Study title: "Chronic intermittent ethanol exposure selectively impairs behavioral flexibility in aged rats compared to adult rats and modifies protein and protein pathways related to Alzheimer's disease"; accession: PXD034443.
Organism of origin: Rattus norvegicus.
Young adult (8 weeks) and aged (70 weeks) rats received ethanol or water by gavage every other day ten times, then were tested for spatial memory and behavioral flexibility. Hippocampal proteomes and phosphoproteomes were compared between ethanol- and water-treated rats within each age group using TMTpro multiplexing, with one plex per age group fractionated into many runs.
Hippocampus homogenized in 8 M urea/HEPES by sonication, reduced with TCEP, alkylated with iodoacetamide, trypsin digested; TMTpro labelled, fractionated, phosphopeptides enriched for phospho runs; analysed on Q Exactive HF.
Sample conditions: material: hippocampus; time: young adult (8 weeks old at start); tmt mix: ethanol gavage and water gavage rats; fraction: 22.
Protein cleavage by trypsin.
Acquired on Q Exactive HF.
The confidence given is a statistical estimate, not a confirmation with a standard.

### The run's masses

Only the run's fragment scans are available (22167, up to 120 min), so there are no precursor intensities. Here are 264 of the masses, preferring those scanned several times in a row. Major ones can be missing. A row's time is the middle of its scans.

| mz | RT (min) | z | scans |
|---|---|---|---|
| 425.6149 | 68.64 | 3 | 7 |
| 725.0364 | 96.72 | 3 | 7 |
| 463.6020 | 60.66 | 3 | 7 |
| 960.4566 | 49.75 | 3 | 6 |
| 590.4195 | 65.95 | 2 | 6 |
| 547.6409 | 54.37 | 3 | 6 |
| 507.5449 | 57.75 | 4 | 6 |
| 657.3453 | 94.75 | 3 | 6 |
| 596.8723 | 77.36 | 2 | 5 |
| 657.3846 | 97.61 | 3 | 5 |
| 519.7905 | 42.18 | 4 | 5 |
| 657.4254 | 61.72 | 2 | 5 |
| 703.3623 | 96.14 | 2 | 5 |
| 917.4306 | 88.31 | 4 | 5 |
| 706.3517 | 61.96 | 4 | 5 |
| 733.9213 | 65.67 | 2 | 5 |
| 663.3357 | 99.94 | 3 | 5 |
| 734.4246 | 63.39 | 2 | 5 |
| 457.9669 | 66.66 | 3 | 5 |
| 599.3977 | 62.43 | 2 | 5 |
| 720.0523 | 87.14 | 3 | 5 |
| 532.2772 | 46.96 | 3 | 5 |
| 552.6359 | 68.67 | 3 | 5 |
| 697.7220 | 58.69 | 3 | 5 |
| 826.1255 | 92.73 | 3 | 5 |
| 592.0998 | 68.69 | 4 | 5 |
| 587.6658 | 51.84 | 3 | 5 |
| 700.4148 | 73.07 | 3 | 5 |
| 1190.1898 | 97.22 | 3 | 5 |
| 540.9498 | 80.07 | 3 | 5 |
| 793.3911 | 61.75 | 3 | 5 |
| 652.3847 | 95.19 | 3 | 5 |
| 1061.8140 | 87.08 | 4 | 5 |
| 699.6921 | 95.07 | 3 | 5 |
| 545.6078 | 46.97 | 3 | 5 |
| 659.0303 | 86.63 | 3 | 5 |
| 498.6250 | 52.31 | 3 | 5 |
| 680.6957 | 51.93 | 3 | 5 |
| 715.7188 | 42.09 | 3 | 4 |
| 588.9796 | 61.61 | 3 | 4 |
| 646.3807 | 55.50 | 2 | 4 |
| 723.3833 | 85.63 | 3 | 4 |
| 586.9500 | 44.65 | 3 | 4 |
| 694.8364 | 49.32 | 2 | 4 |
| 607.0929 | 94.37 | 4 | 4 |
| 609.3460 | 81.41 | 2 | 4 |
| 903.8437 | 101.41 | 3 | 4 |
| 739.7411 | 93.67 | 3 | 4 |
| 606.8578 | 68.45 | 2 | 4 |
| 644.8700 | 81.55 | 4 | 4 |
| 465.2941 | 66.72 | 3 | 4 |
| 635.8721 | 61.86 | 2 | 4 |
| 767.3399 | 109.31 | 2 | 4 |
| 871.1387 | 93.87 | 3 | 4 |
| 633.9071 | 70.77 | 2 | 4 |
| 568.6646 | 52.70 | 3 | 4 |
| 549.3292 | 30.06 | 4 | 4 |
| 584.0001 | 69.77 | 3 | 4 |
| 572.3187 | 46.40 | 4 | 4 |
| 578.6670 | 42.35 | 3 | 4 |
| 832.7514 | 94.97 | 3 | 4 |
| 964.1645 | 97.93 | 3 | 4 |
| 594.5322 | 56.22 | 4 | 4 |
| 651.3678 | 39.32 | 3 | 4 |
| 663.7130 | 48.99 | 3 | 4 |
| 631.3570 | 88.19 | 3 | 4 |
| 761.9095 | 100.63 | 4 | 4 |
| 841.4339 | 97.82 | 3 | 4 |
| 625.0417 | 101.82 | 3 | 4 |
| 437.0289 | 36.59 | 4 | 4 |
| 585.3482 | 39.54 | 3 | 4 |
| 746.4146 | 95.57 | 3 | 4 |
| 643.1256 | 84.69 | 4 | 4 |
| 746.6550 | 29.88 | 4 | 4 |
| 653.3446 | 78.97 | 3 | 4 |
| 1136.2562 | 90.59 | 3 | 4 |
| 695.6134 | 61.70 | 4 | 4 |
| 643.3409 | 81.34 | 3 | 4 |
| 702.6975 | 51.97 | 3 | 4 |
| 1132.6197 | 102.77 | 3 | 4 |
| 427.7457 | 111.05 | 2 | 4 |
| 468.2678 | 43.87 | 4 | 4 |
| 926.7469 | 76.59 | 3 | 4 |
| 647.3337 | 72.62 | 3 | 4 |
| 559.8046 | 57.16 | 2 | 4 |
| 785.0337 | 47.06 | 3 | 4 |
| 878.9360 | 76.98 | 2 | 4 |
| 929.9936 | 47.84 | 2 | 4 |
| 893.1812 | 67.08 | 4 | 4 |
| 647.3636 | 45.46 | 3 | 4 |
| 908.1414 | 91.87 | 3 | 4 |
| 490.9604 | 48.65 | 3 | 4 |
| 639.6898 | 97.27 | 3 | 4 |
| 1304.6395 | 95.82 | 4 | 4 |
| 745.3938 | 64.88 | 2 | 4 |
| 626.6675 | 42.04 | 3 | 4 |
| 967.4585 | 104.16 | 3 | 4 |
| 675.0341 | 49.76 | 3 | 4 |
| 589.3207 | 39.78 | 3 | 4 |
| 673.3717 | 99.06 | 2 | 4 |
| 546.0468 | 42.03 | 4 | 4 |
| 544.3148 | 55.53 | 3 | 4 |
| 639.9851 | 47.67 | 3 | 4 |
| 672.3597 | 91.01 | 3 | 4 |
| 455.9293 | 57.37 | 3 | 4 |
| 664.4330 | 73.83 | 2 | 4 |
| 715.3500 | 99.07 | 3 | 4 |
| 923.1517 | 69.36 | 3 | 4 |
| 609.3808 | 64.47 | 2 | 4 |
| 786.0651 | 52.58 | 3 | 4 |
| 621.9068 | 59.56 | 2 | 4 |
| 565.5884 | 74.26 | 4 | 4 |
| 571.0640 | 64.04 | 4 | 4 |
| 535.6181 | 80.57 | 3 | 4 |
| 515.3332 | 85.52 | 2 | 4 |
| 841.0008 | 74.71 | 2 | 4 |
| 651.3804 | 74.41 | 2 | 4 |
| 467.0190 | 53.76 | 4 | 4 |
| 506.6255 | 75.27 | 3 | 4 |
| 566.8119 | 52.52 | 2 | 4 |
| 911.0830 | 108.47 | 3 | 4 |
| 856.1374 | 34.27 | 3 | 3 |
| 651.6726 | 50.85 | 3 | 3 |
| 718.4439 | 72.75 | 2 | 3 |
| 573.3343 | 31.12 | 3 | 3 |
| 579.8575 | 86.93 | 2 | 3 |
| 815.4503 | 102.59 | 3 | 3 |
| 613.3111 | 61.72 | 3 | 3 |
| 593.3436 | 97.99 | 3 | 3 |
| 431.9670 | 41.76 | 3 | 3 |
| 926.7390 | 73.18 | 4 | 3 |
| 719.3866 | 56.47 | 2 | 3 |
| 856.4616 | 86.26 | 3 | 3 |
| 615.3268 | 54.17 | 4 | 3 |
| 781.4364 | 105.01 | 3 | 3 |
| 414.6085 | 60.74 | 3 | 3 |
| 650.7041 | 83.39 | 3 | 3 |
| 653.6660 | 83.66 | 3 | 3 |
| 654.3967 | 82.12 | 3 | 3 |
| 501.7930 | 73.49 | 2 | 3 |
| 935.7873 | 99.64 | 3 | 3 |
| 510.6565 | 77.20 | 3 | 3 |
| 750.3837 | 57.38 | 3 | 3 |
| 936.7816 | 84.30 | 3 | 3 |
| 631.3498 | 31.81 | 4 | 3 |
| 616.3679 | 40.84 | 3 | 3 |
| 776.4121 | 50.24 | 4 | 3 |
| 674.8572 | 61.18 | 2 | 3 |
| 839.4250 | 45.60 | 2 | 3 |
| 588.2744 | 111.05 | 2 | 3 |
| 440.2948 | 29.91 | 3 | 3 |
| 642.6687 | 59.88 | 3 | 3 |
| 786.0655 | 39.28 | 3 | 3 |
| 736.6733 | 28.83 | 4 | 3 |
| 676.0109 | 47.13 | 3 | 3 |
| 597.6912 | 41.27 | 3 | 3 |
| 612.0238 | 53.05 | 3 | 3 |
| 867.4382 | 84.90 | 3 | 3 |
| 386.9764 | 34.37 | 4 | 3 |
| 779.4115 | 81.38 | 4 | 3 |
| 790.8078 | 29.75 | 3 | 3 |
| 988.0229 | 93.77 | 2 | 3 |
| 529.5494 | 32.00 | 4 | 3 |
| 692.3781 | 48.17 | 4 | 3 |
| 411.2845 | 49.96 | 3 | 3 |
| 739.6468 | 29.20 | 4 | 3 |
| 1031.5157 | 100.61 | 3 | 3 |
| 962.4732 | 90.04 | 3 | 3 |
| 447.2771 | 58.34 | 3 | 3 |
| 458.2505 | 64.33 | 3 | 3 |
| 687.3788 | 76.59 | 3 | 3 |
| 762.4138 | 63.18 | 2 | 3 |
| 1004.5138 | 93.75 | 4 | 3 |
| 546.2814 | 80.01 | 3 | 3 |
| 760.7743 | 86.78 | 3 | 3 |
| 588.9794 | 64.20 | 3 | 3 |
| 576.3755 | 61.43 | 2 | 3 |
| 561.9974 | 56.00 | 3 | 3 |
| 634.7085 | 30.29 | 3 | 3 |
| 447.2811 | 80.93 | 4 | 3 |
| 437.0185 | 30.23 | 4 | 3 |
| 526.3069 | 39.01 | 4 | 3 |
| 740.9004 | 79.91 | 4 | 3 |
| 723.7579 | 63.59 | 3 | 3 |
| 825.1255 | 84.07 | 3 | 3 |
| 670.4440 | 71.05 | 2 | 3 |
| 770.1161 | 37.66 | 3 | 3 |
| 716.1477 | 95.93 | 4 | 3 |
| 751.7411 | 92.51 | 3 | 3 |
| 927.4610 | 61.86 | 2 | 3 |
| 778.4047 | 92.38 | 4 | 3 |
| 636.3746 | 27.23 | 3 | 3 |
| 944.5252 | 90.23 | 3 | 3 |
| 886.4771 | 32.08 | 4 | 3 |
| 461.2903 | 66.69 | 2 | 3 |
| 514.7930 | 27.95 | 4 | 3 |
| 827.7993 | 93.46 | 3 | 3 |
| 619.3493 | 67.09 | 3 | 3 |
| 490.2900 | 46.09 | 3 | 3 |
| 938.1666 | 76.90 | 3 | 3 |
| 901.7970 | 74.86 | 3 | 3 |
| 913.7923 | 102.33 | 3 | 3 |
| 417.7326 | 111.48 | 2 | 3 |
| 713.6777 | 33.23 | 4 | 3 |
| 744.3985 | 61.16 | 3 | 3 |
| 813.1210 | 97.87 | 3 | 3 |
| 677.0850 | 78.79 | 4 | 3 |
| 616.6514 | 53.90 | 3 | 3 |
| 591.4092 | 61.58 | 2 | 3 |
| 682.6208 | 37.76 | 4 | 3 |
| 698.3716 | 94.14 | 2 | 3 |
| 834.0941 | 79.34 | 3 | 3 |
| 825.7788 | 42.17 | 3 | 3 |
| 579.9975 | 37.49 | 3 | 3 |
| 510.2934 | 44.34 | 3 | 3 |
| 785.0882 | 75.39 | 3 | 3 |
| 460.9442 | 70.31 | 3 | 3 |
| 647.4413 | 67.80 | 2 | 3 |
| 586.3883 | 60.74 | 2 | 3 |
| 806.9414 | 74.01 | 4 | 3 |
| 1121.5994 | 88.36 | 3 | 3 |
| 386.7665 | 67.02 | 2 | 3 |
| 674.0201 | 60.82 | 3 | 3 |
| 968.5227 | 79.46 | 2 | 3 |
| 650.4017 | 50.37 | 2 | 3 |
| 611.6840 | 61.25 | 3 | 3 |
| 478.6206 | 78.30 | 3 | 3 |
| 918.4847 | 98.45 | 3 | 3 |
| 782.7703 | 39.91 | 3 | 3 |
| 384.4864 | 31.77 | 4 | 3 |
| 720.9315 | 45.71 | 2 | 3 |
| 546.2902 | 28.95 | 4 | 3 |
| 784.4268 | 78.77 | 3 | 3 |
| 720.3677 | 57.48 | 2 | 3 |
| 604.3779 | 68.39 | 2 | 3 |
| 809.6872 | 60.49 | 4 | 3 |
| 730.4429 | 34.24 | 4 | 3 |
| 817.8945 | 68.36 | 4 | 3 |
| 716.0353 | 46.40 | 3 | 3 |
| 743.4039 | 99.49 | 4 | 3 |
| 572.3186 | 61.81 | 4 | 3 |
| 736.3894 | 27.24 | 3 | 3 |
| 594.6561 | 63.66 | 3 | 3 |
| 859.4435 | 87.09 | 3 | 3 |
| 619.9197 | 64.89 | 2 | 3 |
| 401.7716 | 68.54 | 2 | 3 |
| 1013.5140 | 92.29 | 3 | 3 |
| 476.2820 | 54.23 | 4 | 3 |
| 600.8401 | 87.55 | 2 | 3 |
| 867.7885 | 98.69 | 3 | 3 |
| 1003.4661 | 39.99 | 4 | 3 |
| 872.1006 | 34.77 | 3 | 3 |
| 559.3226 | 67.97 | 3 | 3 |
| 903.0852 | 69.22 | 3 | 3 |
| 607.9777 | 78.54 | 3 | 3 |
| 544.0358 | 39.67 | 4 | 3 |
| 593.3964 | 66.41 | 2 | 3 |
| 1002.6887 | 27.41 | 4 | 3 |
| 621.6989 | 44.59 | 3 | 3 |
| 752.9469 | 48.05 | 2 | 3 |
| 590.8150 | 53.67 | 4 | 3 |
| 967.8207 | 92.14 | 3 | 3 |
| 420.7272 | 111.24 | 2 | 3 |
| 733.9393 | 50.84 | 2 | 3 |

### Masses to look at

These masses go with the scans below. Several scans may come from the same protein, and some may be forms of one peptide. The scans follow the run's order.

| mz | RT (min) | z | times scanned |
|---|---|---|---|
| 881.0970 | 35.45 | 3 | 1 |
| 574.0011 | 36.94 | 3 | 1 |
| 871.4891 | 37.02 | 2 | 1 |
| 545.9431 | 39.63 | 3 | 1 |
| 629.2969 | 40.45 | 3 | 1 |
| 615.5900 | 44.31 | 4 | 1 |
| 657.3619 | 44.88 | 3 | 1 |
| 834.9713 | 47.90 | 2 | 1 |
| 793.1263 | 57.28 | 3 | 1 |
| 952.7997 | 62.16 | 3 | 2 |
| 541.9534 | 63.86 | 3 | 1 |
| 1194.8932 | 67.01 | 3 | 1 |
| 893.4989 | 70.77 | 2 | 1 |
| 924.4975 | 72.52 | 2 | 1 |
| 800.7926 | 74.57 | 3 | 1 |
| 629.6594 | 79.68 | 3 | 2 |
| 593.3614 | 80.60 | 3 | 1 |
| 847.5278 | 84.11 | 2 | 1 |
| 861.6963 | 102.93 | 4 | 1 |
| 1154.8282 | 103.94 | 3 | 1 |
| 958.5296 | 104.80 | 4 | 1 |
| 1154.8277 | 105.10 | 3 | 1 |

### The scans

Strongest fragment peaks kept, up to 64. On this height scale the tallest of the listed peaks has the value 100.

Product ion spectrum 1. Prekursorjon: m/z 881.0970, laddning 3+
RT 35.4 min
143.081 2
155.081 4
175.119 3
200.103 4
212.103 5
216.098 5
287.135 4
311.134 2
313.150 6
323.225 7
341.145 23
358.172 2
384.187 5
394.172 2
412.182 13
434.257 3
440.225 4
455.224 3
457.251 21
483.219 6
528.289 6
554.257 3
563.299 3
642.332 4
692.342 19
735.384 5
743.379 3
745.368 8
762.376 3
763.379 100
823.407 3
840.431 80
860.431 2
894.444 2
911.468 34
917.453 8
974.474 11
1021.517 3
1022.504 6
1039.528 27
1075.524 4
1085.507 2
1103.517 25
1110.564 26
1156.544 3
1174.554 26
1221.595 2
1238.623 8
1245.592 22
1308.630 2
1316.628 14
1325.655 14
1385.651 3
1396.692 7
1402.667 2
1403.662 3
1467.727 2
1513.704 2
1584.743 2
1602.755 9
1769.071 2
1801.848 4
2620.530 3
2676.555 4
Assignment: (+304.21)-EEEAPGGEAAASQAQAPTNAPGGAR
Reliability: 99%
Protein: DNA polymerase epsilon 4, accessory subunit (Pole4, A0ABK0L8D4)
Annotation: {"143.081": "int AA", "155.081": "int PG", "175.119": "y1", "200.103": "int QA", "212.103": "int PGG", "216.098": "int SQ", "287.135": "int ASQ", "313.150": "int PTN", "341.145": "int PGGE", "358.172": "int AASQ", "384.187": "int APTN", "412.182": "int PGGEA", "434.257": "b1", "440.225": "y5-NH3", "457.251": "y5", "483.219": "int PGGEAA", "528.289": "y6", "563.299": "b2", "642.332": "y7", "692.342": "b3", "735.384": "a4", "743.379": "y8", "745.368": "b4-H2O", "763.379": "b4", "823.407": "y9-NH3", "840.431": "y9", "860.431": "b5", "894.444": "y10-NH3", "911.468": "y10", "917.453": "b6", "974.474": "b7", "1021.517": "y11-H2O", "1022.504": "y11-NH3", "1039.528": "y11", "1075.524": "a8", "1085.507": "b8-H2O", "1103.517": "b8", "1110.564": "y12", "1156.544": "b9-H2O", "1174.554": "b9", "1221.595": "y13-NH3", "1238.623": "y13", "1245.592": "b10", "1308.630": "y14-NH3", "1316.628": "b11", "1325.655": "y14", "1385.651": "b12-H2O", "1396.692": "y15", "1403.662": "b12", "1467.727": "y16", "1513.704": "b13-H2O", "1584.743": "b14-H2O", "1602.755": "b14", "1801.848": "b16"}

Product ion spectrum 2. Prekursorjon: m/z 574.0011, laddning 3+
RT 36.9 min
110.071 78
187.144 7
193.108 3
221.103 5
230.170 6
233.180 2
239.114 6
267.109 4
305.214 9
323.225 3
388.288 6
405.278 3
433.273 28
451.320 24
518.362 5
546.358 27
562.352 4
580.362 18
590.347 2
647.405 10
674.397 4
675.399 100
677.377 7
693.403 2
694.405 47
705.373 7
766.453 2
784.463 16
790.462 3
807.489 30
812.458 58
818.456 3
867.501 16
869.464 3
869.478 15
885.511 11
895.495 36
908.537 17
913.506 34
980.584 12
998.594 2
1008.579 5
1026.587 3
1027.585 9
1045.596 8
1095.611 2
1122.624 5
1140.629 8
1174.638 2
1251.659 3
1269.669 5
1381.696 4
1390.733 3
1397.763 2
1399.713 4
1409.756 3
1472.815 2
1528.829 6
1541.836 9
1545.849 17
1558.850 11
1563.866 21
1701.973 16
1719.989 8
Assignment: (+304.21)-QIEHTLNEK(+304.21)
Reliability: 99%
Protein: cAMP-dependent protein kinase catalytic subunit alpha (Prkaca, P27791) (or a close relative)
Annotation: {"110.071": "imm. H", "221.103": "int HT-H2O", "239.114": "int HT", "267.109": "int EH", "305.214": "intact tag", "405.278": "a1", "433.273": "b1", "451.320": "y1", "518.362": "a2", "546.358": "b2", "562.352": "y2-H2O", "580.362": "y2", "647.405": "a3", "675.399": "b3", "677.377": "y3-NH3", "694.405": "y3", "784.463": "a4", "790.462": "y4-NH3", "807.489": "y4", "812.458": "b4", "885.511": "a5", "895.495": "b5-H2O", "908.537": "y5", "913.506": "b5", "998.594": "a6", "1008.579": "b6-H2O", "1026.587": "b6", "1027.585": "y6-H2O", "1045.596": "y6", "1122.624": "b7-H2O", "1140.629": "b7", "1174.638": "y7", "1251.659": "b8-H2O", "1269.669": "b8", "1719.989": "prec"}

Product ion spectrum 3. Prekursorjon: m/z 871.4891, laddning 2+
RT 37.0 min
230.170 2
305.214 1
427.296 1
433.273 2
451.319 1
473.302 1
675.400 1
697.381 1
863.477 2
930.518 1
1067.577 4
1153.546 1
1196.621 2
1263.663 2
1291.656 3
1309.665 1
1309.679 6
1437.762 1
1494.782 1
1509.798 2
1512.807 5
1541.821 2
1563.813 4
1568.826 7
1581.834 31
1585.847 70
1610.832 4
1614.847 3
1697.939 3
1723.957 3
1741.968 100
Assignment: (+304.21)-QIEHTLNEK(+304.21) plus a sodium ion in place of a proton (+21.982 Da), site not determined
Reliability: 40%
Protein: cAMP-dependent protein kinase catalytic subunit alpha (Prkaca, P27791) (or a close relative), if the peptide is right
Annotation: {"305.214": "intact tag", "433.273": "b1", "451.319": "y1", "675.400": "b3", "930.518": "y5", "1067.577": "y6", "1196.621": "y7", "1263.663": "a8", "1291.656": "b8", "1741.968": "prec"}

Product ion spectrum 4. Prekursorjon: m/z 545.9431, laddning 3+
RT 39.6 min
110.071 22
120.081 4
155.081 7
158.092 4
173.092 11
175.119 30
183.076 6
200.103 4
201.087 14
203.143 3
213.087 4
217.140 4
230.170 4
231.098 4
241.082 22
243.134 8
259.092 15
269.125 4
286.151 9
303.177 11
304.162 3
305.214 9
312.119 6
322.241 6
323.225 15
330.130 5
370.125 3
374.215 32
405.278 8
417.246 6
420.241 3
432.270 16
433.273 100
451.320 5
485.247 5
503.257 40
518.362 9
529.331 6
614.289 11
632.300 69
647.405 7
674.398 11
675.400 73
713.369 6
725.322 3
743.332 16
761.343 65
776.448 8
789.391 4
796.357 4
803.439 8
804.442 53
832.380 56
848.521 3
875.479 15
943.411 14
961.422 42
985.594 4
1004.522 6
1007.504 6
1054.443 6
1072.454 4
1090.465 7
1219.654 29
Assignment: (+304.21)-QLEEAEEEAQR
Reliability: 99%
Protein: Myosin-9 (Myh9, Q62812)
Annotation: {"158.092": "y1-NH3", "173.092": "int EA-CO", "175.119": "y1", "183.076": "int EA-H2O", "200.103": "int AQ", "201.087": "int EA", "231.098": "int EE-CO", "241.082": "int EE-H2O", "243.134": "int LE", "259.092": "int EE", "286.151": "y2-NH3", "303.177": "y2", "305.214": "intact tag", "312.119": "int EEA-H2O", "330.130": "int EEA", "374.215": "y3", "405.278": "a1", "433.273": "b1", "485.247": "y4-H2O", "503.257": "y4", "518.362": "a2", "529.331": "b2-NH3", "614.289": "y5-H2O", "632.300": "y5", "647.405": "a3", "675.400": "b3", "743.332": "y6-H2O", "761.343": "y6", "776.448": "a4", "804.442": "b4", "832.380": "y7", "875.479": "b5", "943.411": "y8-H2O", "961.422": "y8", "1004.522": "b6", "1072.454": "y9-H2O", "1090.465": "y9"}

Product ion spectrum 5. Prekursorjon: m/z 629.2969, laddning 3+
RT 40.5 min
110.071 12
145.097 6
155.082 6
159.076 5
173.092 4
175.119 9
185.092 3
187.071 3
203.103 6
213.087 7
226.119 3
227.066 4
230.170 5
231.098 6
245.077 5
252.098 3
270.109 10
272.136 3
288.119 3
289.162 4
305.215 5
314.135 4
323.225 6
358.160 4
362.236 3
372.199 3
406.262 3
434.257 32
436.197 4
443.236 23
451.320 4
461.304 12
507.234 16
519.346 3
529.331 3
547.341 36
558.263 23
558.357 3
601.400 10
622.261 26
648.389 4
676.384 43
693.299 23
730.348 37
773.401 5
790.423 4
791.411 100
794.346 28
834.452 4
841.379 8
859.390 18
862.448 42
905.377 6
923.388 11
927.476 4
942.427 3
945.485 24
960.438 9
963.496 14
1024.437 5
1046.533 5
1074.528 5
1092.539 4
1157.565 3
Assignment: (+304.21)-ELEDATETADAM(+15.99)NR
Reliability: 99%
Protein: Myosin-9 (Myh9, Q62812)
Annotation: {"145.097": "int AT-CO", "155.082": "int AT-H2O", "159.076": "int DA-CO", "173.092": "int AT", "175.119": "y1", "187.071": "int DA", "203.103": "int TE-CO", "213.087": "int TE-H2O", "227.066": "int ED-H2O", "231.098": "int TE", "245.077": "int ED", "270.109": "int DAT-H2O", "272.136": "y2-NH3", "288.119": "int DAT", "289.162": "y2", "305.215": "intact tag", "358.160": "int LED", "372.199": "y3-CH4SO", "406.262": "a1", "434.257": "b1", "436.197": "y3", "443.236": "y4-CH4SO", "507.234": "y4", "519.346": "a2", "529.331": "b2-H2O", "547.341": "b2", "558.263": "y5-CH4SO", "622.261": "y5", "648.389": "a3", "676.384": "b3", "693.299": "y6", "730.348": "y7-CH4SO", "773.401": "b4-H2O", "791.411": "b4", "794.346": "y7", "834.452": "a5", "859.390": "y8-CH4SO", "862.448": "b5", "905.377": "y8-H2O", "923.388": "y8", "945.485": "b6-H2O", "960.438": "y9-CH4SO", "963.496": "b6", "1024.437": "y9", "1074.528": "b7-H2O", "1092.539": "b7"}

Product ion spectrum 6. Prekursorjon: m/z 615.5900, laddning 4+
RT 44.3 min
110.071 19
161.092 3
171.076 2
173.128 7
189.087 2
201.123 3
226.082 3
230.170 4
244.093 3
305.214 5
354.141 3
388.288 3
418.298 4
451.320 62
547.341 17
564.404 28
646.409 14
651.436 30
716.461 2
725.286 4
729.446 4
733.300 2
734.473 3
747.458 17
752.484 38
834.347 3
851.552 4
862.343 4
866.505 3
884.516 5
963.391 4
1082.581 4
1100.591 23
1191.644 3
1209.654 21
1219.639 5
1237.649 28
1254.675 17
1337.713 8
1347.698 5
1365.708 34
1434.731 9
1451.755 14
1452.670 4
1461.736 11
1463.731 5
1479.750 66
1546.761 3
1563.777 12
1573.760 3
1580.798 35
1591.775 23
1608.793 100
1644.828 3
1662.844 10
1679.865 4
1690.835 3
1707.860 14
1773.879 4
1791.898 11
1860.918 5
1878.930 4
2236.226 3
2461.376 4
Assignment: (+304.21)-LEVTHTDHQNEVTSLK(+304.21)
Reliability: 99%
Protein: CAP-Gly domain-containing linker protein 1 (Clip1, Q9JK25)
Annotation: {"110.071": "imm. H", "161.092": "int TS-CO", "171.076": "int TS-H2O", "173.128": "int VT-CO", "189.087": "int TS", "201.123": "int VT", "226.082": "int NE-H2O", "244.093": "int NE", "305.214": "intact tag", "354.141": "int HTD", "418.298": "b1", "451.320": "y1", "547.341": "b2", "564.404": "y2", "646.409": "b3", "651.436": "y3", "729.446": "b4-H2O", "734.473": "y4-H2O", "747.458": "b4", "752.484": "y4", "851.552": "y5", "866.505": "b5-H2O", "884.516": "b5", "1082.581": "b7-H2O", "1100.591": "b7", "1209.654": "a8", "1219.639": "b8-H2O", "1237.649": "b8", "1337.713": "a9", "1347.698": "b9-H2O", "1365.708": "b9", "1451.755": "a10", "1461.736": "b10-H2O", "1479.750": "b10", "1580.798": "a11", "1591.775": "b11-NH3", "1608.793": "b11", "1679.865": "a12", "1690.835": "b12-NH3", "1707.860": "b12", "1791.898": "b13-NH3", "1878.930": "b14-NH3"}

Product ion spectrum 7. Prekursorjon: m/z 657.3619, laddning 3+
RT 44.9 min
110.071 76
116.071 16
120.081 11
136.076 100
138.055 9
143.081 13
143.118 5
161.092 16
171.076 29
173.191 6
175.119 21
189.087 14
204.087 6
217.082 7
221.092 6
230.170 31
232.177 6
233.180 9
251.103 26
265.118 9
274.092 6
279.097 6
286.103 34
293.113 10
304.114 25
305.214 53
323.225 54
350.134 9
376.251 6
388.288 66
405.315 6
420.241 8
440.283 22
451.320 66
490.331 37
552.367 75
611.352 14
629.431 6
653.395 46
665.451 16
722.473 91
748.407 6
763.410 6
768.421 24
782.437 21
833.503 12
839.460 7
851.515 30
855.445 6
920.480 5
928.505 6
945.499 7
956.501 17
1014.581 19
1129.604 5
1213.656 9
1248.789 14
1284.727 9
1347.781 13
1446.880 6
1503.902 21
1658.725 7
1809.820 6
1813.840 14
Assignment: STDYGK(+304.21)YEGLTK(+304.21)
Reliability: 99%
Protein: Exocyst complex component 1 (Exoc1, A0A8I5ZLJ5)
Annotation: {"136.076": "imm. Y", "161.092": "a2", "171.076": "b2-H2O", "189.087": "b2", "217.082": "int TD", "221.092": "int YG", "251.103": "int DY-CO", "265.118": "int YE-CO", "279.097": "int DY", "286.103": "b3-H2O", "293.113": "int YE", "304.114": "b3", "305.214": "intact tag", "350.134": "int YEG", "451.320": "y1", "490.331": "int GK(+304.21)", "552.367": "y2", "653.395": "int YGK(+304.21)", "665.451": "y3", "722.473": "y4", "768.421": "int DYGK(+304.21)", "782.437": "int GK(+304.21)YE", "833.503": "y5-H2O", "851.515": "y5", "928.505": "a6", "956.501": "b6", "1014.581": "y6", "1446.880": "y7", "1503.902": "y8"}

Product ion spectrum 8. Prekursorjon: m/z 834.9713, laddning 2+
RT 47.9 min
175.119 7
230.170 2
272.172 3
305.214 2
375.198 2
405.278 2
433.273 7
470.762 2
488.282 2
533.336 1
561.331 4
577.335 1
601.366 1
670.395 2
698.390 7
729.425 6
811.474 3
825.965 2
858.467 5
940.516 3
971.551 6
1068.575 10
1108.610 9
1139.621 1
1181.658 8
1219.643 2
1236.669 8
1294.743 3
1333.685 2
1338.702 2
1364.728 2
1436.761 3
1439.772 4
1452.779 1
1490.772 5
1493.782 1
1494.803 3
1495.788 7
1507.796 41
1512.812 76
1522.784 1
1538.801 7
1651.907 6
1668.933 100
Assignment: (+304.21)-QQHIEQLLAER
Reliability: 99%
Protein: CAP-Gly domain-containing linker protein 1 (Clip1, Q9JK25) (or a close relative)
Annotation: {"175.119": "y1", "305.214": "intact tag", "375.198": "y3", "405.278": "a1", "433.273": "b1", "470.762": "b5++", "488.282": "y4", "533.336": "a2", "561.331": "b2", "601.366": "y5", "670.395": "a3", "698.390": "b3", "729.425": "y6", "811.474": "b4", "825.965": "prec-H2O++", "858.467": "y7", "940.516": "b5", "971.551": "y8", "1068.575": "b6", "1108.610": "y9", "1181.658": "b7", "1219.643": "y10-NH3", "1236.669": "y10", "1294.743": "b8", "1668.933": "prec"}

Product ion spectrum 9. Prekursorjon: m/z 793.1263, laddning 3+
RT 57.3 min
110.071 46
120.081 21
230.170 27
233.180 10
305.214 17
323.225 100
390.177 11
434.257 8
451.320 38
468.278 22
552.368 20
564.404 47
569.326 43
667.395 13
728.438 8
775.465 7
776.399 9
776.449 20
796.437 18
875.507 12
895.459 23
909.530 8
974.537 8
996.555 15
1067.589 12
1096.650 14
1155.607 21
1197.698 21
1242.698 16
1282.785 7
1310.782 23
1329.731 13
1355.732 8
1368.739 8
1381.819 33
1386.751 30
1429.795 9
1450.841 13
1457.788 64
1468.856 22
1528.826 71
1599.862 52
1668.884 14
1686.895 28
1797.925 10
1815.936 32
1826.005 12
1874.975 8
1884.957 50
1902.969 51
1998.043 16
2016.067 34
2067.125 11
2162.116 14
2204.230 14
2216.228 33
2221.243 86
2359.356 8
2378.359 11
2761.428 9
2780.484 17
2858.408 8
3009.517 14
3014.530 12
Assignment: (+304.21)-EK(+304.21)TETLASLEDTK(+304.21)
Reliability: 99%
Protein: CAP-Gly domain-containing linker protein 1 (Clip1, Q9JK25)
Annotation: {"305.214": "intact tag", "434.257": "b1", "451.320": "y1", "552.368": "y2", "667.395": "y3", "796.437": "y4", "909.530": "y5", "996.555": "y6", "1067.589": "y7", "1096.650": "b4", "1197.698": "b5", "1282.785": "a6", "1310.782": "b6", "1381.819": "b7", "1450.841": "b8-H2O", "1468.856": "b8", "1826.005": "b11"}

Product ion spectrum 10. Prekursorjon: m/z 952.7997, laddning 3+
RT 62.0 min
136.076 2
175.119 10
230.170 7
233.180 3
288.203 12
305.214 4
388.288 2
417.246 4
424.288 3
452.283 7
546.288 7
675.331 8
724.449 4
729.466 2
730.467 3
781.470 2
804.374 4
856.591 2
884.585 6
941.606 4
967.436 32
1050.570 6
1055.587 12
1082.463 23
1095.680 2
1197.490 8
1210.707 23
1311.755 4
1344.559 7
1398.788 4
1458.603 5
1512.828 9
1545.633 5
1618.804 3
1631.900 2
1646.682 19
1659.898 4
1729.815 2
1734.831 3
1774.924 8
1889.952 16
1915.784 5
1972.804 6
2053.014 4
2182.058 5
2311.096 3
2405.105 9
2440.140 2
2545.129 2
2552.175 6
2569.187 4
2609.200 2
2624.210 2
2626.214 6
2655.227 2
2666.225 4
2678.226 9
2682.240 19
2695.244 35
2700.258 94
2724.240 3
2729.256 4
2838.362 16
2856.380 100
Assignment: (+304.21)-FK(+304.21)GPGDTSNFDDYEEEEIR
Reliability: 99%
Protein: cAMP-dependent protein kinase catalytic subunit alpha (Prkaca, P27791)
Annotation: {"136.076": "imm. Y", "175.119": "y1", "288.203": "y2", "305.214": "intact tag", "417.246": "y3", "424.288": "a1", "452.283": "b1", "546.288": "y4", "675.331": "y5", "804.374": "y6", "856.591": "a2", "884.585": "b2", "941.606": "b3", "967.436": "y7", "1082.463": "y8", "1095.680": "b5", "1197.490": "y9", "1210.707": "b6", "1311.755": "b7", "1344.559": "y10", "1398.788": "b8", "1458.603": "y11", "1512.828": "b9", "1545.633": "y12", "1631.900": "a10", "1646.682": "y13", "1659.898": "b10", "1774.924": "b11", "1889.952": "b12", "1915.784": "y16", "1972.804": "y17", "2053.014": "b13", "2182.058": "b14", "2311.096": "b15", "2405.105": "y18", "2440.140": "b16", "2552.175": "b17-NH3", "2569.187": "b17", "2856.380": "prec"}

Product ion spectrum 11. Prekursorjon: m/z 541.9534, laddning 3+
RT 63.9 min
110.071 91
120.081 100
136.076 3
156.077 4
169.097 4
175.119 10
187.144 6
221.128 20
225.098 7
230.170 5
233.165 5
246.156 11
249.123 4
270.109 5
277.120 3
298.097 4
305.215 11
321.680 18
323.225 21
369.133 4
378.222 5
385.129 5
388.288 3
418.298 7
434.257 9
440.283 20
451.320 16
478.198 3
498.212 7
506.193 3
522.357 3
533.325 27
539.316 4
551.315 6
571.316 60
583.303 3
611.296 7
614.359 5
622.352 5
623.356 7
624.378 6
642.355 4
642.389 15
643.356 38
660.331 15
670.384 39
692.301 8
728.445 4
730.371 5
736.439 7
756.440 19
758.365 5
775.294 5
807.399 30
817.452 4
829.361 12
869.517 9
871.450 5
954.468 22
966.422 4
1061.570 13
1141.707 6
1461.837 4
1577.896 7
Assignment: (+304.21)-LN(+0.98)HFFEGVEAR
Reliability: 99%
Protein: Exocyst complex component 1 (Exoc1, A0A8I5ZLJ5)
Annotation: {"110.071": "imm. H", "120.081": "imm. F", "175.119": "y1", "246.156": "y2", "249.123": "int FE-CO", "277.120": "int FE", "305.215": "intact tag", "418.298": "b1", "533.325": "b2", "642.389": "a3", "660.331": "y6", "670.384": "b3", "807.399": "y7", "817.452": "b4", "954.468": "y8"}

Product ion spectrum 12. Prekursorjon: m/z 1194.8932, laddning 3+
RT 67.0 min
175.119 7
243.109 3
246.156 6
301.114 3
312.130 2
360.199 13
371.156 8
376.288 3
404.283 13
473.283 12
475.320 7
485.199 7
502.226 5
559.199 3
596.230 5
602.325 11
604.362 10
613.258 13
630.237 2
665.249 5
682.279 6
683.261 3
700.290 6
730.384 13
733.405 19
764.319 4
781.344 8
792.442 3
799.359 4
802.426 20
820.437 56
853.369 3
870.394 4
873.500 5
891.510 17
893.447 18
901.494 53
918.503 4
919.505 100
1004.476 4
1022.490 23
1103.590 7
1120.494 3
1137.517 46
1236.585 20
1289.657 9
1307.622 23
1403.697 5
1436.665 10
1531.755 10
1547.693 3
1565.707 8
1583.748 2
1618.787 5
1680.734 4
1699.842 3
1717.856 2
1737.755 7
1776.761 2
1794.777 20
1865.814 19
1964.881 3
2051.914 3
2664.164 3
Assignment: (+304.21)-VAEESVPSGENQSVAGGDEEAVDEYQELNAR
Reliability: 99%
Protein: Exocyst complex component 1 (Exoc1, A0A8I5ZLJ5)
Annotation: {"175.119": "y1", "243.109": "int NQ", "246.156": "y2", "301.114": "int GEN", "360.199": "y3", "371.156": "int PSGE", "376.288": "a1", "404.283": "b1", "473.283": "y4", "475.320": "b2", "485.199": "int PSGEN", "602.325": "y5", "604.362": "b3", "613.258": "int PSGENQ", "730.384": "y6", "733.405": "b4", "792.442": "a5", "802.426": "b5-H2O", "820.437": "b5", "891.510": "a6", "893.447": "y7", "901.494": "b6-H2O", "919.505": "b6", "1004.476": "y8-H2O", "1022.490": "y8", "1103.590": "b8", "1120.494": "y9-NH3", "1137.517": "y9", "1236.585": "y10", "1289.657": "b10", "1307.622": "y11", "1403.697": "b11", "1436.665": "y12", "1531.755": "b12", "1547.693": "y13-H2O", "1565.707": "y13", "1618.787": "b13", "1680.734": "y14", "1699.842": "b14-H2O", "1717.856": "b14", "1737.755": "y15", "1776.761": "y16-H2O", "1794.777": "y16", "1865.814": "y17", "1964.881": "y18", "2051.914": "y19", "2664.164": "y25"}

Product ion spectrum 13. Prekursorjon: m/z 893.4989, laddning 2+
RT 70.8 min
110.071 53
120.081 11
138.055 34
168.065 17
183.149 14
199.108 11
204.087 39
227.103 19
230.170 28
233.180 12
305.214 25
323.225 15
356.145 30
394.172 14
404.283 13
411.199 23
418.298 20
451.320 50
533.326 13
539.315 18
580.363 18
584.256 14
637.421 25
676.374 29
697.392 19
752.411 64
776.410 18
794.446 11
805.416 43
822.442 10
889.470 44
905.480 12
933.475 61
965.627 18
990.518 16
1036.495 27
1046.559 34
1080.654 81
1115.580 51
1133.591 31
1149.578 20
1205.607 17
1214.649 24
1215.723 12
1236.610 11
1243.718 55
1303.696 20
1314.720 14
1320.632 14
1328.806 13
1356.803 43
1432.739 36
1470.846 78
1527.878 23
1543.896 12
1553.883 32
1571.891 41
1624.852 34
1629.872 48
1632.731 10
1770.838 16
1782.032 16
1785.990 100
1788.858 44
Assignment: (+304.21)-LAGDDMEISVK(+304.21)
Reliability: 90%
Protein: Calpain-1 catalytic subunit (Capn1, P97571)
Annotation: {"305.214": "intact tag", "418.298": "b1", "451.320": "y1", "637.421": "y3", "776.410": "b5", "1036.495": "b7", "1149.578": "b8", "1236.610": "b9", "1785.990": "prec"}

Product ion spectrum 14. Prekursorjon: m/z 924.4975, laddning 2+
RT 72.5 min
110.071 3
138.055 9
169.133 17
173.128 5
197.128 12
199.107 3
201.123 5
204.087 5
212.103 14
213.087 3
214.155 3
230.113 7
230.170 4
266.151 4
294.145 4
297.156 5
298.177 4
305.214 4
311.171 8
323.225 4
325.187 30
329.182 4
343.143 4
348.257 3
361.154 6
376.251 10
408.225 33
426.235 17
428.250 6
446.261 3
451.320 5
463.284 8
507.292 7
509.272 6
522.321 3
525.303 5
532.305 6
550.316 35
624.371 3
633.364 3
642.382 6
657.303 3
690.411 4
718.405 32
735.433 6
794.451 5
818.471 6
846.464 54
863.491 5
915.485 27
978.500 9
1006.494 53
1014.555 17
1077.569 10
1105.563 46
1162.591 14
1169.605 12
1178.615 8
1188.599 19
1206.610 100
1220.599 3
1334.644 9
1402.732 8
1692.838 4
Assignment: (+304.21)-ASSPAQC(+57.02)VTPVQTVV
Reliability: 99%
Protein: Phosphatidylinositol-3,5-bisphosphate 3-phosphatase MTMR2 (Mtmr2, A6JN73)
Annotation: {"169.133": "int PV-CO", "173.128": "int VT-CO", "197.128": "int PV", "199.107": "int TP", "201.123": "int VT", "212.103": "int QT-H2O", "230.113": "int QT", "297.156": "int PAQ", "298.177": "int VTP", "305.214": "intact tag", "311.171": "int VQT-H2O", "325.187": "int PVQ", "329.182": "int VQT", "343.143": "int C(+57.02)VT-H2O", "348.257": "a1", "361.154": "int C(+57.02)VT", "376.251": "b1", "426.235": "int TPVQ", "428.250": "y4-H2O", "446.261": "y4", "463.284": "b2", "522.321": "a3", "525.303": "int PVQTV", "532.305": "b3-H2O", "550.316": "b3", "624.371": "y6-H2O", "642.382": "y6", "657.303": "int PAQC(+57.02)VT", "690.411": "a5", "718.405": "b5", "818.471": "a6", "846.464": "b6", "915.485": "prec-H2O++", "978.500": "a7", "1006.494": "b7", "1077.569": "a8", "1105.563": "b8", "1178.615": "a9", "1188.599": "b9-H2O", "1206.610": "b9", "1402.732": "b11"}

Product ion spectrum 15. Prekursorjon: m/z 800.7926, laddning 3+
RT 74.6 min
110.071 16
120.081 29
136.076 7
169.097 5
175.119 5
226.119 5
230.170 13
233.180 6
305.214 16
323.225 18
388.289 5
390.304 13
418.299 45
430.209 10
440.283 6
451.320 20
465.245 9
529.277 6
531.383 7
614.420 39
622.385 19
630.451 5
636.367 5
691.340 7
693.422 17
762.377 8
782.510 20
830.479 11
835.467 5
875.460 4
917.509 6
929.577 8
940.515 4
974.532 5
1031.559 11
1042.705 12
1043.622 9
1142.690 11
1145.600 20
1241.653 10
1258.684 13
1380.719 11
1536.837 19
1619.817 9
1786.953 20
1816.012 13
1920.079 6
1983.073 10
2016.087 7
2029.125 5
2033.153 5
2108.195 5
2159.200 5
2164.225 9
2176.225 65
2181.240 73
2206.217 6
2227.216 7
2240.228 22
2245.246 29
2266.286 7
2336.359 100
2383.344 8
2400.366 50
Assignment: (+304.21)-LPVPAFNVINGGSHAGNK(+304.21)
Reliability: 99%
Protein: Alpha-enolase (Eno1, P04764) (or a close relative)
Annotation: {"110.071": "imm. H", "120.081": "imm. F", "305.214": "intact tag", "390.304": "a1", "418.299": "b1", "430.209": "int PAFN", "451.320": "y1", "529.277": "int PAFNV", "614.420": "b3", "622.385": "y3", "693.422": "y4", "782.510": "b5", "830.479": "y5", "917.509": "y6", "929.577": "b6", "974.532": "y7", "1031.559": "y8", "1043.622": "b7", "1142.690": "b8", "1145.600": "y9", "1241.653": "y10-NH3", "1258.684": "y10", "1786.953": "y15", "1983.073": "y17", "2400.366": "prec"}

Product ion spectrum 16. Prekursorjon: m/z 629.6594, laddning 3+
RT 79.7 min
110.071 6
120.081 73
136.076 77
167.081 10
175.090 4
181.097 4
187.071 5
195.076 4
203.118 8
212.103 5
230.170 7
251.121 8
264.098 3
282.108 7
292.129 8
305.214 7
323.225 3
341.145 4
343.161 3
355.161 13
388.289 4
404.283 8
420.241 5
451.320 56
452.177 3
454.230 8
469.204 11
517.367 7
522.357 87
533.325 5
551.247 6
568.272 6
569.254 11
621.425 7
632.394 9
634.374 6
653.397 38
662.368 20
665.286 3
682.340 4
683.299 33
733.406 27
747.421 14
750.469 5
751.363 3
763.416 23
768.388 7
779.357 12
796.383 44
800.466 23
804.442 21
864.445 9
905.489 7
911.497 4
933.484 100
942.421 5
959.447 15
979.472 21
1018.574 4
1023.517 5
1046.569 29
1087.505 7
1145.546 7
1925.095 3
Assignment: NPEQVDLYQFMAK(+304.21)
Reliability: 99%
Protein: Methionine--tRNA ligase, cytoplasmic (Mars1, D3Z941)
Annotation: {"120.081": "imm. F", "136.076": "imm. Y", "195.076": "b2-NH3", "212.103": "b2", "292.129": "int YQ", "305.214": "intact tag", "341.145": "b3", "343.161": "int QVD", "355.161": "int PEQ", "451.320": "y1", "452.177": "b4-NH3", "454.230": "int PEQV", "469.204": "b4", "522.357": "y2", "551.247": "b5-NH3", "568.272": "b5", "569.254": "int PEQVD", "653.397": "y3", "665.286": "b6-H2O", "682.340": "int PEQVDL", "683.299": "b6", "768.388": "a7", "779.357": "b7-NH3", "796.383": "b7", "800.466": "y4", "911.497": "y5-NH3", "942.421": "b8-NH3", "959.447": "b8", "1087.505": "b9"}

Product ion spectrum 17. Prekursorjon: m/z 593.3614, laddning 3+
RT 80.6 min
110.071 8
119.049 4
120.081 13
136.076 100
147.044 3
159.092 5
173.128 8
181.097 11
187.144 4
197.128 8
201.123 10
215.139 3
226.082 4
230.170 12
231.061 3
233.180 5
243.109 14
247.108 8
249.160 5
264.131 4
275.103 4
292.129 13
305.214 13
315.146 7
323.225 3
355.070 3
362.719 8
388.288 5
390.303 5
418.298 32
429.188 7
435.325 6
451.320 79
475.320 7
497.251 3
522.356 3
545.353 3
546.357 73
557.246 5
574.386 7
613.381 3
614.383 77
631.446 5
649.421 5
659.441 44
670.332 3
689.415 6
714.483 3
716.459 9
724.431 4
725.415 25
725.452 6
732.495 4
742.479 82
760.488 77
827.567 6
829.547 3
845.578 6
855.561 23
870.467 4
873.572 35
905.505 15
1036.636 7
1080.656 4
Assignment: (+304.21)-LQLTLYQYK(+304.21)
Reliability: 99%
Protein: Prostaglandin E synthase 2 (Ptges2, D4AE56)
Annotation: {"136.076": "imm. Y", "187.144": "int LT-CO", "197.128": "int LT-H2O", "215.139": "int LT", "292.129": "int YQ", "305.214": "intact tag", "390.303": "a1", "418.298": "b1", "451.320": "y1", "546.357": "b2", "614.383": "y2", "631.446": "a3", "659.441": "b3", "724.431": "y3-H2O", "725.415": "y3-NH3", "732.495": "a4", "742.479": "b4-H2O", "760.488": "b4", "845.578": "a5", "855.561": "b5-H2O", "873.572": "b5", "905.505": "y4", "1036.636": "b6"}

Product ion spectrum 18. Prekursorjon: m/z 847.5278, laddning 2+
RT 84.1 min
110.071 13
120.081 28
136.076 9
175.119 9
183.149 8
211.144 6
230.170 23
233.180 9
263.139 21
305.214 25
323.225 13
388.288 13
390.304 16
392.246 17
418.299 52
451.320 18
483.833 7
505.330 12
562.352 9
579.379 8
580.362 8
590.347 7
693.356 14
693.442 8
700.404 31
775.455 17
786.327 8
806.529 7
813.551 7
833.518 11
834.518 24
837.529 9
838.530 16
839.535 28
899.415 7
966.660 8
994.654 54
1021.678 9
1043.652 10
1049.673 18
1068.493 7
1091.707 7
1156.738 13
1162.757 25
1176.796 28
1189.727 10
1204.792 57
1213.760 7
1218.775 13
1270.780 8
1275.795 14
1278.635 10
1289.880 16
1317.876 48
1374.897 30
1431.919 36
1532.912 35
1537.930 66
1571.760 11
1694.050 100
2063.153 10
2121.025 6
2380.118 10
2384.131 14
Assignment: (+304.21)-SIGK(+304.21)PLLGGPF
Reliability: 99%
Protein: Similar to SCO cytochrome oxidase deficient homolog 1 (Yeast) (Predicted) (Sco1, A6HFH6)
Annotation: {"120.081": "imm. F", "263.139": "y2", "305.214": "intact tag", "392.246": "b1", "505.330": "b2", "562.352": "b3", "700.404": "y7", "838.530": "prec-H2O++", "966.660": "a4", "994.654": "b4", "1091.707": "b5", "1176.796": "a6", "1189.727": "y9", "1204.792": "b6", "1289.880": "a7", "1317.876": "b7", "1374.897": "b8", "1431.919": "b9", "1694.050": "prec"}

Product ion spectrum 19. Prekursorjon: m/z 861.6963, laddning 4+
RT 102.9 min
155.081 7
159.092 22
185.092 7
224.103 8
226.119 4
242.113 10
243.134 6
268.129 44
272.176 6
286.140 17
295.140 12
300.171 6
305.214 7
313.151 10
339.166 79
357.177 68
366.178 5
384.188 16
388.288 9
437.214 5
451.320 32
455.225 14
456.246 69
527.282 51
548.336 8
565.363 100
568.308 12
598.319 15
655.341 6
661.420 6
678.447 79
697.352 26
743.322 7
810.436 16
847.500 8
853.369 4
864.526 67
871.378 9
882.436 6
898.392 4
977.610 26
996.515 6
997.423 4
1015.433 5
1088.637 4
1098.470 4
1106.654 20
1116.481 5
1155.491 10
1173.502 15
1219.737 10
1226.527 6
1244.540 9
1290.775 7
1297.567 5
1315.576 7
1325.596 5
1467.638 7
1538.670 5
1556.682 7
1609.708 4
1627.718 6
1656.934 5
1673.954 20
Assignment: (+42.01)-AATAVAAGTGSPAGTESAEGAPGSAAALELWLNK(+304.21)
Reliability: 90%
Protein: Golgi associated, gamma adaptin ear containing, ARF binding protein 2, isoform CRA_a (Gga2, A6I8V4)
Annotation: {"155.081": "int PG", "159.092": "imm. W", "185.092": "b2", "224.103": "int GSP-H2O", "226.119": "int PAG", "242.113": "int GSP", "243.134": "int LE", "268.129": "b3-H2O", "272.176": "int LW-CO", "286.140": "b3", "300.171": "int LW", "305.214": "intact tag", "313.151": "int GSPA", "339.166": "b4-H2O", "357.177": "b4", "384.188": "int PGSAA", "451.320": "y1", "455.225": "int PGSAAA", "456.246": "b5", "527.282": "b6", "548.336": "y2-NH3", "565.363": "y2", "598.319": "b7", "655.341": "b8", "661.420": "y3-NH3", "678.447": "y3", "847.500": "y4-NH3", "864.526": "y4", "882.436": "b11-H2O", "977.610": "y5", "1088.637": "y6-H2O", "1106.654": "y6", "1219.737": "y7", "1290.775": "y8", "1656.934": "y13-NH3", "1673.954": "y13"}

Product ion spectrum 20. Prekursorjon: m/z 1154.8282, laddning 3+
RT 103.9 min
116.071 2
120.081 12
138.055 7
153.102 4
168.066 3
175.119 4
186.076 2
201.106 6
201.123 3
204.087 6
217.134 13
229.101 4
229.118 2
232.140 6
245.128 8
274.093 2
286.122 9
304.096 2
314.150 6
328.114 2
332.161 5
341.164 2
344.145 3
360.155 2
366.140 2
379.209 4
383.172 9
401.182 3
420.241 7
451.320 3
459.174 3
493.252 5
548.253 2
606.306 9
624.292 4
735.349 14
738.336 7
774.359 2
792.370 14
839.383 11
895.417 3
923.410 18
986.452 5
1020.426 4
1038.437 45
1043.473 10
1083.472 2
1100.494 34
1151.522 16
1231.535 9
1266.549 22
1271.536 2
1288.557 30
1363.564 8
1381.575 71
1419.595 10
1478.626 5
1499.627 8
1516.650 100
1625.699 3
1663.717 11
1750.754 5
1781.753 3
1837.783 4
Assignment: (+304.21)-N(+0.98)GEEGMDIDDPFSSFPMGMGGFTNMNFGR
Reliability: 99%
Protein: DnaJ heat shock protein family (Hsp40) member B1 (Dnajb1, D3ZUU5)
Annotation: {"120.081": "imm. F", "175.119": "y1", "201.106": "int PM-CO", "201.123": "int DI-CO", "217.134": "int PF-CO", "229.101": "int PM", "229.118": "int DI", "232.140": "y2", "245.128": "int PF", "286.122": "int PMG", "304.096": "int GMD", "314.150": "int PFS-H2O", "328.114": "int DDP", "332.161": "int PFS", "344.145": "int DID", "360.155": "int DPF", "379.209": "y3", "420.241": "b1", "459.174": "int DIDD", "493.252": "y4", "606.306": "b3", "624.292": "y5", "735.349": "b4", "738.336": "y6", "774.359": "b5-H2O", "792.370": "b5", "839.383": "y7", "895.417": "a6", "923.410": "b6", "986.452": "y8", "1020.426": "b7-H2O", "1038.437": "b7", "1043.473": "y9", "1083.472": "y10-NH3", "1100.494": "y10", "1151.522": "b8", "1231.535": "y11", "1266.549": "b9", "1271.536": "y12-NH3", "1288.557": "y12", "1363.564": "b10-H2O", "1381.575": "b10", "1419.595": "y13", "1478.626": "b11", "1499.627": "y14-NH3", "1516.650": "y14", "1625.699": "b12", "1663.717": "y15", "1750.754": "y16", "1781.753": "b14-H2O", "1837.783": "y17"}

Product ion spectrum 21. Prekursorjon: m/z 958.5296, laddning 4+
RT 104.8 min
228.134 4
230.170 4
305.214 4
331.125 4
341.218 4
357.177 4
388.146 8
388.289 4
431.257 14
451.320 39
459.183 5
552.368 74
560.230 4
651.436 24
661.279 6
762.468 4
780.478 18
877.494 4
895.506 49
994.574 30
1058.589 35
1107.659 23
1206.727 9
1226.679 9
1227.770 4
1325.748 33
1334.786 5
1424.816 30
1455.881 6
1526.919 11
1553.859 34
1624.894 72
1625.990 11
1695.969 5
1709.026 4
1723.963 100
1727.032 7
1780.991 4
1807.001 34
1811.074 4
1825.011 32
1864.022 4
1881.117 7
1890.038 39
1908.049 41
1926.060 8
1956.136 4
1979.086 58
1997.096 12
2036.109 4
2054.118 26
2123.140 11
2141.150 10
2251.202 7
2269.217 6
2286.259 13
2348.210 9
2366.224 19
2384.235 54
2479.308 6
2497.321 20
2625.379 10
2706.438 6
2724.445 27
Assignment: (+304.21)-GS(+79.97)PK(+304.21)PAVVEAVTTAGSQDIQVLVDEVTK(+304.21)
Reliability: 99%
Protein: Methionine--tRNA ligase, cytoplasmic (Mars1, D3Z941)
Annotation: {"228.134": "int QV", "305.214": "intact tag", "331.125": "int SQD", "341.218": "int IQV", "357.177": "int QDI", "388.146": "int GSQD", "431.257": "b2-H3PO4", "451.320": "y1", "552.368": "y2", "651.436": "y3", "762.468": "y4-H2O", "780.478": "y4", "877.494": "y5-H2O", "895.506": "y5", "994.574": "y6", "1058.589": "b4", "1107.659": "y7", "1206.727": "y8", "1226.679": "b6", "1227.770": "b7-H3PO4", "1325.748": "b7", "1334.786": "y9", "1424.816": "b8", "1455.881": "b9-H3PO4", "1526.919": "b10-H3PO4", "1553.859": "b9", "1624.894": "b10", "1625.990": "b11-H3PO4", "1695.969": "a11", "1723.963": "b11", "1727.032": "b12-H3PO4", "1807.001": "b12-H2O", "1825.011": "b12", "1908.049": "b13-H2O", "1926.060": "b13", "1956.136": "b15-H3PO4", "1979.086": "b14-H2O", "1997.096": "b14", "2036.109": "b15-H2O", "2054.118": "b15", "2123.140": "b16-H2O", "2141.150": "b16", "2251.202": "b17-H2O", "2269.217": "b17", "2286.259": "b18-H3PO4", "2366.224": "b18-H2O", "2384.235": "b18", "2479.308": "b19-H2O", "2497.321": "b19", "2625.379": "b20", "2706.438": "b21-H2O", "2724.445": "b21"}

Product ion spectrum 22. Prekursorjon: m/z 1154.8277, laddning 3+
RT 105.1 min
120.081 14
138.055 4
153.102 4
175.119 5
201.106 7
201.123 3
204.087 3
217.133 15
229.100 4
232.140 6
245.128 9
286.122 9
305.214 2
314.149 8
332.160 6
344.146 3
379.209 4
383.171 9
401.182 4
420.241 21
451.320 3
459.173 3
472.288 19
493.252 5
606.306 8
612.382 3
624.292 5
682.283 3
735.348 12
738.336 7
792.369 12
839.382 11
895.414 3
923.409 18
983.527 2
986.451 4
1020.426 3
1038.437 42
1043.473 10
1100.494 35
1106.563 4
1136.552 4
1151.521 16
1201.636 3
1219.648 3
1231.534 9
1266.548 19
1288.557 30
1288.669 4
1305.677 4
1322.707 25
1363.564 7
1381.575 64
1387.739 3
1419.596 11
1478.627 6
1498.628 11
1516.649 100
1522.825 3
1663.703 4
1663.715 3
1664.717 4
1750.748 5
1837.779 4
Same precursor as scan 20. The peaks in common include that scan's y10, y11, y12, y13, y14, y15, y16 and y17.
Assignment: (+304.21)-N(+0.98)GEEGMDIDDPFSSFPMGMGGFTNMNFGR
Reliability: 99%
Protein: DnaJ heat shock protein family (Hsp40) member B1 (Dnajb1, D3ZUU5)
Annotation: {"120.081": "imm. F", "175.119": "y1", "201.106": "int PM-CO", "217.133": "int PF-CO", "229.100": "int PM", "232.140": "y2", "245.128": "int PF", "286.122": "int PMG", "305.214": "intact tag", "314.149": "int PFS-H2O", "332.160": "int PFS", "344.146": "int DID", "379.209": "y3", "420.241": "b1", "459.173": "int DIDD", "493.252": "y4", "606.306": "b3", "624.292": "y5", "735.348": "b4", "738.336": "y6", "792.369": "b5", "839.382": "y7", "895.414": "a6", "923.409": "b6", "986.451": "y8", "1020.426": "b7-H2O", "1038.437": "b7", "1043.473": "y9", "1100.494": "y10", "1151.521": "b8", "1231.534": "y11", "1266.548": "b9", "1288.557": "y12", "1363.564": "b10-H2O", "1381.575": "b10", "1419.596": "y13", "1478.627": "b11", "1498.628": "y14-H2O", "1516.649": "y14", "1663.715": "y15", "1664.717": "y15 iso1", "1750.748": "y16", "1837.779": "y17"}

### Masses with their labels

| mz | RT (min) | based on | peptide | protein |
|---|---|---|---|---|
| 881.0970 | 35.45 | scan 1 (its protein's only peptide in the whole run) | (+304.21)-EEEAPGGEAAASQAQAPTNAPGGAR | Pole4 (rests on one peptide) |
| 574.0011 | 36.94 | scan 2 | (+304.21)-QIEHTLNEK(+304.21) | Prkaca (or a close relative) |
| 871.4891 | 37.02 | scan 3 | (+304.21)-QIEHTLNEK(+304.21) with a sodium ion in place of a proton (+21.982 Da) (unlocalised) (only a guess) | Prkaca (or a close relative), if the peptide is right |
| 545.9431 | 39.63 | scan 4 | (+304.21)-QLEEAEEEAQR | Myh9 |
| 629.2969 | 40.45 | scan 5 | (+304.21)-ELEDATETADAM(+15.99)NR | Myh9 |
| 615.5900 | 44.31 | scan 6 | (+304.21)-LEVTHTDHQNEVTSLK(+304.21) | Clip1 |
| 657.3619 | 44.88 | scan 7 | STDYGK(+304.21)YEGLTK(+304.21) | Exoc1 |
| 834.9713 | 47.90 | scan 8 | (+304.21)-QQHIEQLLAER | Clip1 (or a close relative) |
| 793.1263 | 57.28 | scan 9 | (+304.21)-EK(+304.21)TETLASLEDTK(+304.21) | Clip1 |
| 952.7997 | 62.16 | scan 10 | (+304.21)-FK(+304.21)GPGDTSNFDDYEEEEIR | Prkaca |
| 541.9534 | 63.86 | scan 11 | (+304.21)-LN(+0.98)HFFEGVEAR | Exoc1 |
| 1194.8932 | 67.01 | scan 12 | (+304.21)-VAEESVPSGENQSVAGGDEEAVDEYQELNAR | Exoc1 |
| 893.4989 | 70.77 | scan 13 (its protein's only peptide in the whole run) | (+304.21)-LAGDDMEISVK(+304.21) | Capn1 (rests on one peptide) |
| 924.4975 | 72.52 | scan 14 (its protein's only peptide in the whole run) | (+304.21)-ASSPAQC(+57.02)VTPVQTVV | Mtmr2 (rests on one peptide) |
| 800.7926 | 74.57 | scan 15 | (+304.21)-LPVPAFNVINGGSHAGNK(+304.21) | Eno1 (or a close relative) |
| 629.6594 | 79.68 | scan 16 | NPEQVDLYQFMAK(+304.21) | Mars1 |
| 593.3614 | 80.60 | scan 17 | (+304.21)-LQLTLYQYK(+304.21) | Ptges2 |
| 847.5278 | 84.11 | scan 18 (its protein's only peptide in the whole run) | (+304.21)-SIGK(+304.21)PLLGGPF | Sco1 (rests on one peptide) |
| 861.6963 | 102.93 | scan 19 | (+42.01)-AATAVAAGTGSPAGTESAEGAPGSAAALELWLNK(+304.21) | Gga2 |
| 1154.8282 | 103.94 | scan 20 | (+304.21)-N(+0.98)GEEGMDIDDPFSSFPMGMGGFTNMNFGR | Dnajb1 |
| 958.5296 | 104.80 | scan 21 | (+304.21)-GS(+79.97)PK(+304.21)PAVVEAVTTAGSQDIQVLVDEVTK(+304.21) | Mars1 |
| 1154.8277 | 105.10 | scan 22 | (+304.21)-N(+0.98)GEEGMDIDDPFSSFPMGMGGFTNMNFGR | Dnajb1 |

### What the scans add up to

- Scans 2 and 10: 2 peptides of cAMP-dependent protein kinase catalytic subunit alpha (Prkaca, P27791). These scans cover residues 85-93 and 319-337 of its 351 residues. 1 of the peptides could also come from a close relative. Scan 3 may belong here too.
- Scans 4 and 5: 2 peptides of Myosin-9 (Myh9, Q62812). These scans cover residues 1879-1889 and 1900-1913 of its 1961 residues.
- Scans 6, 8 and 9: 3 peptides of CAP-Gly domain-containing linker protein 1 (Clip1, Q9JK25). These scans cover residues 360-370, 547-562 and 974-986 of its 1320 residues. 1 of the peptides could also come from a close relative.
- Scans 7, 11 and 12: 3 peptides of Exocyst complex component 1 (Exoc1, A0A8I5ZLJ5). These scans cover residues 143-173, 422-433 and 803-813 of its 919 residues.
- Scans 16 and 21: 2 peptides of Methionine--tRNA ligase, cytoplasmic (Mars1, D3Z941). These scans cover residues 544-556 and 826-853 of its 979 residues.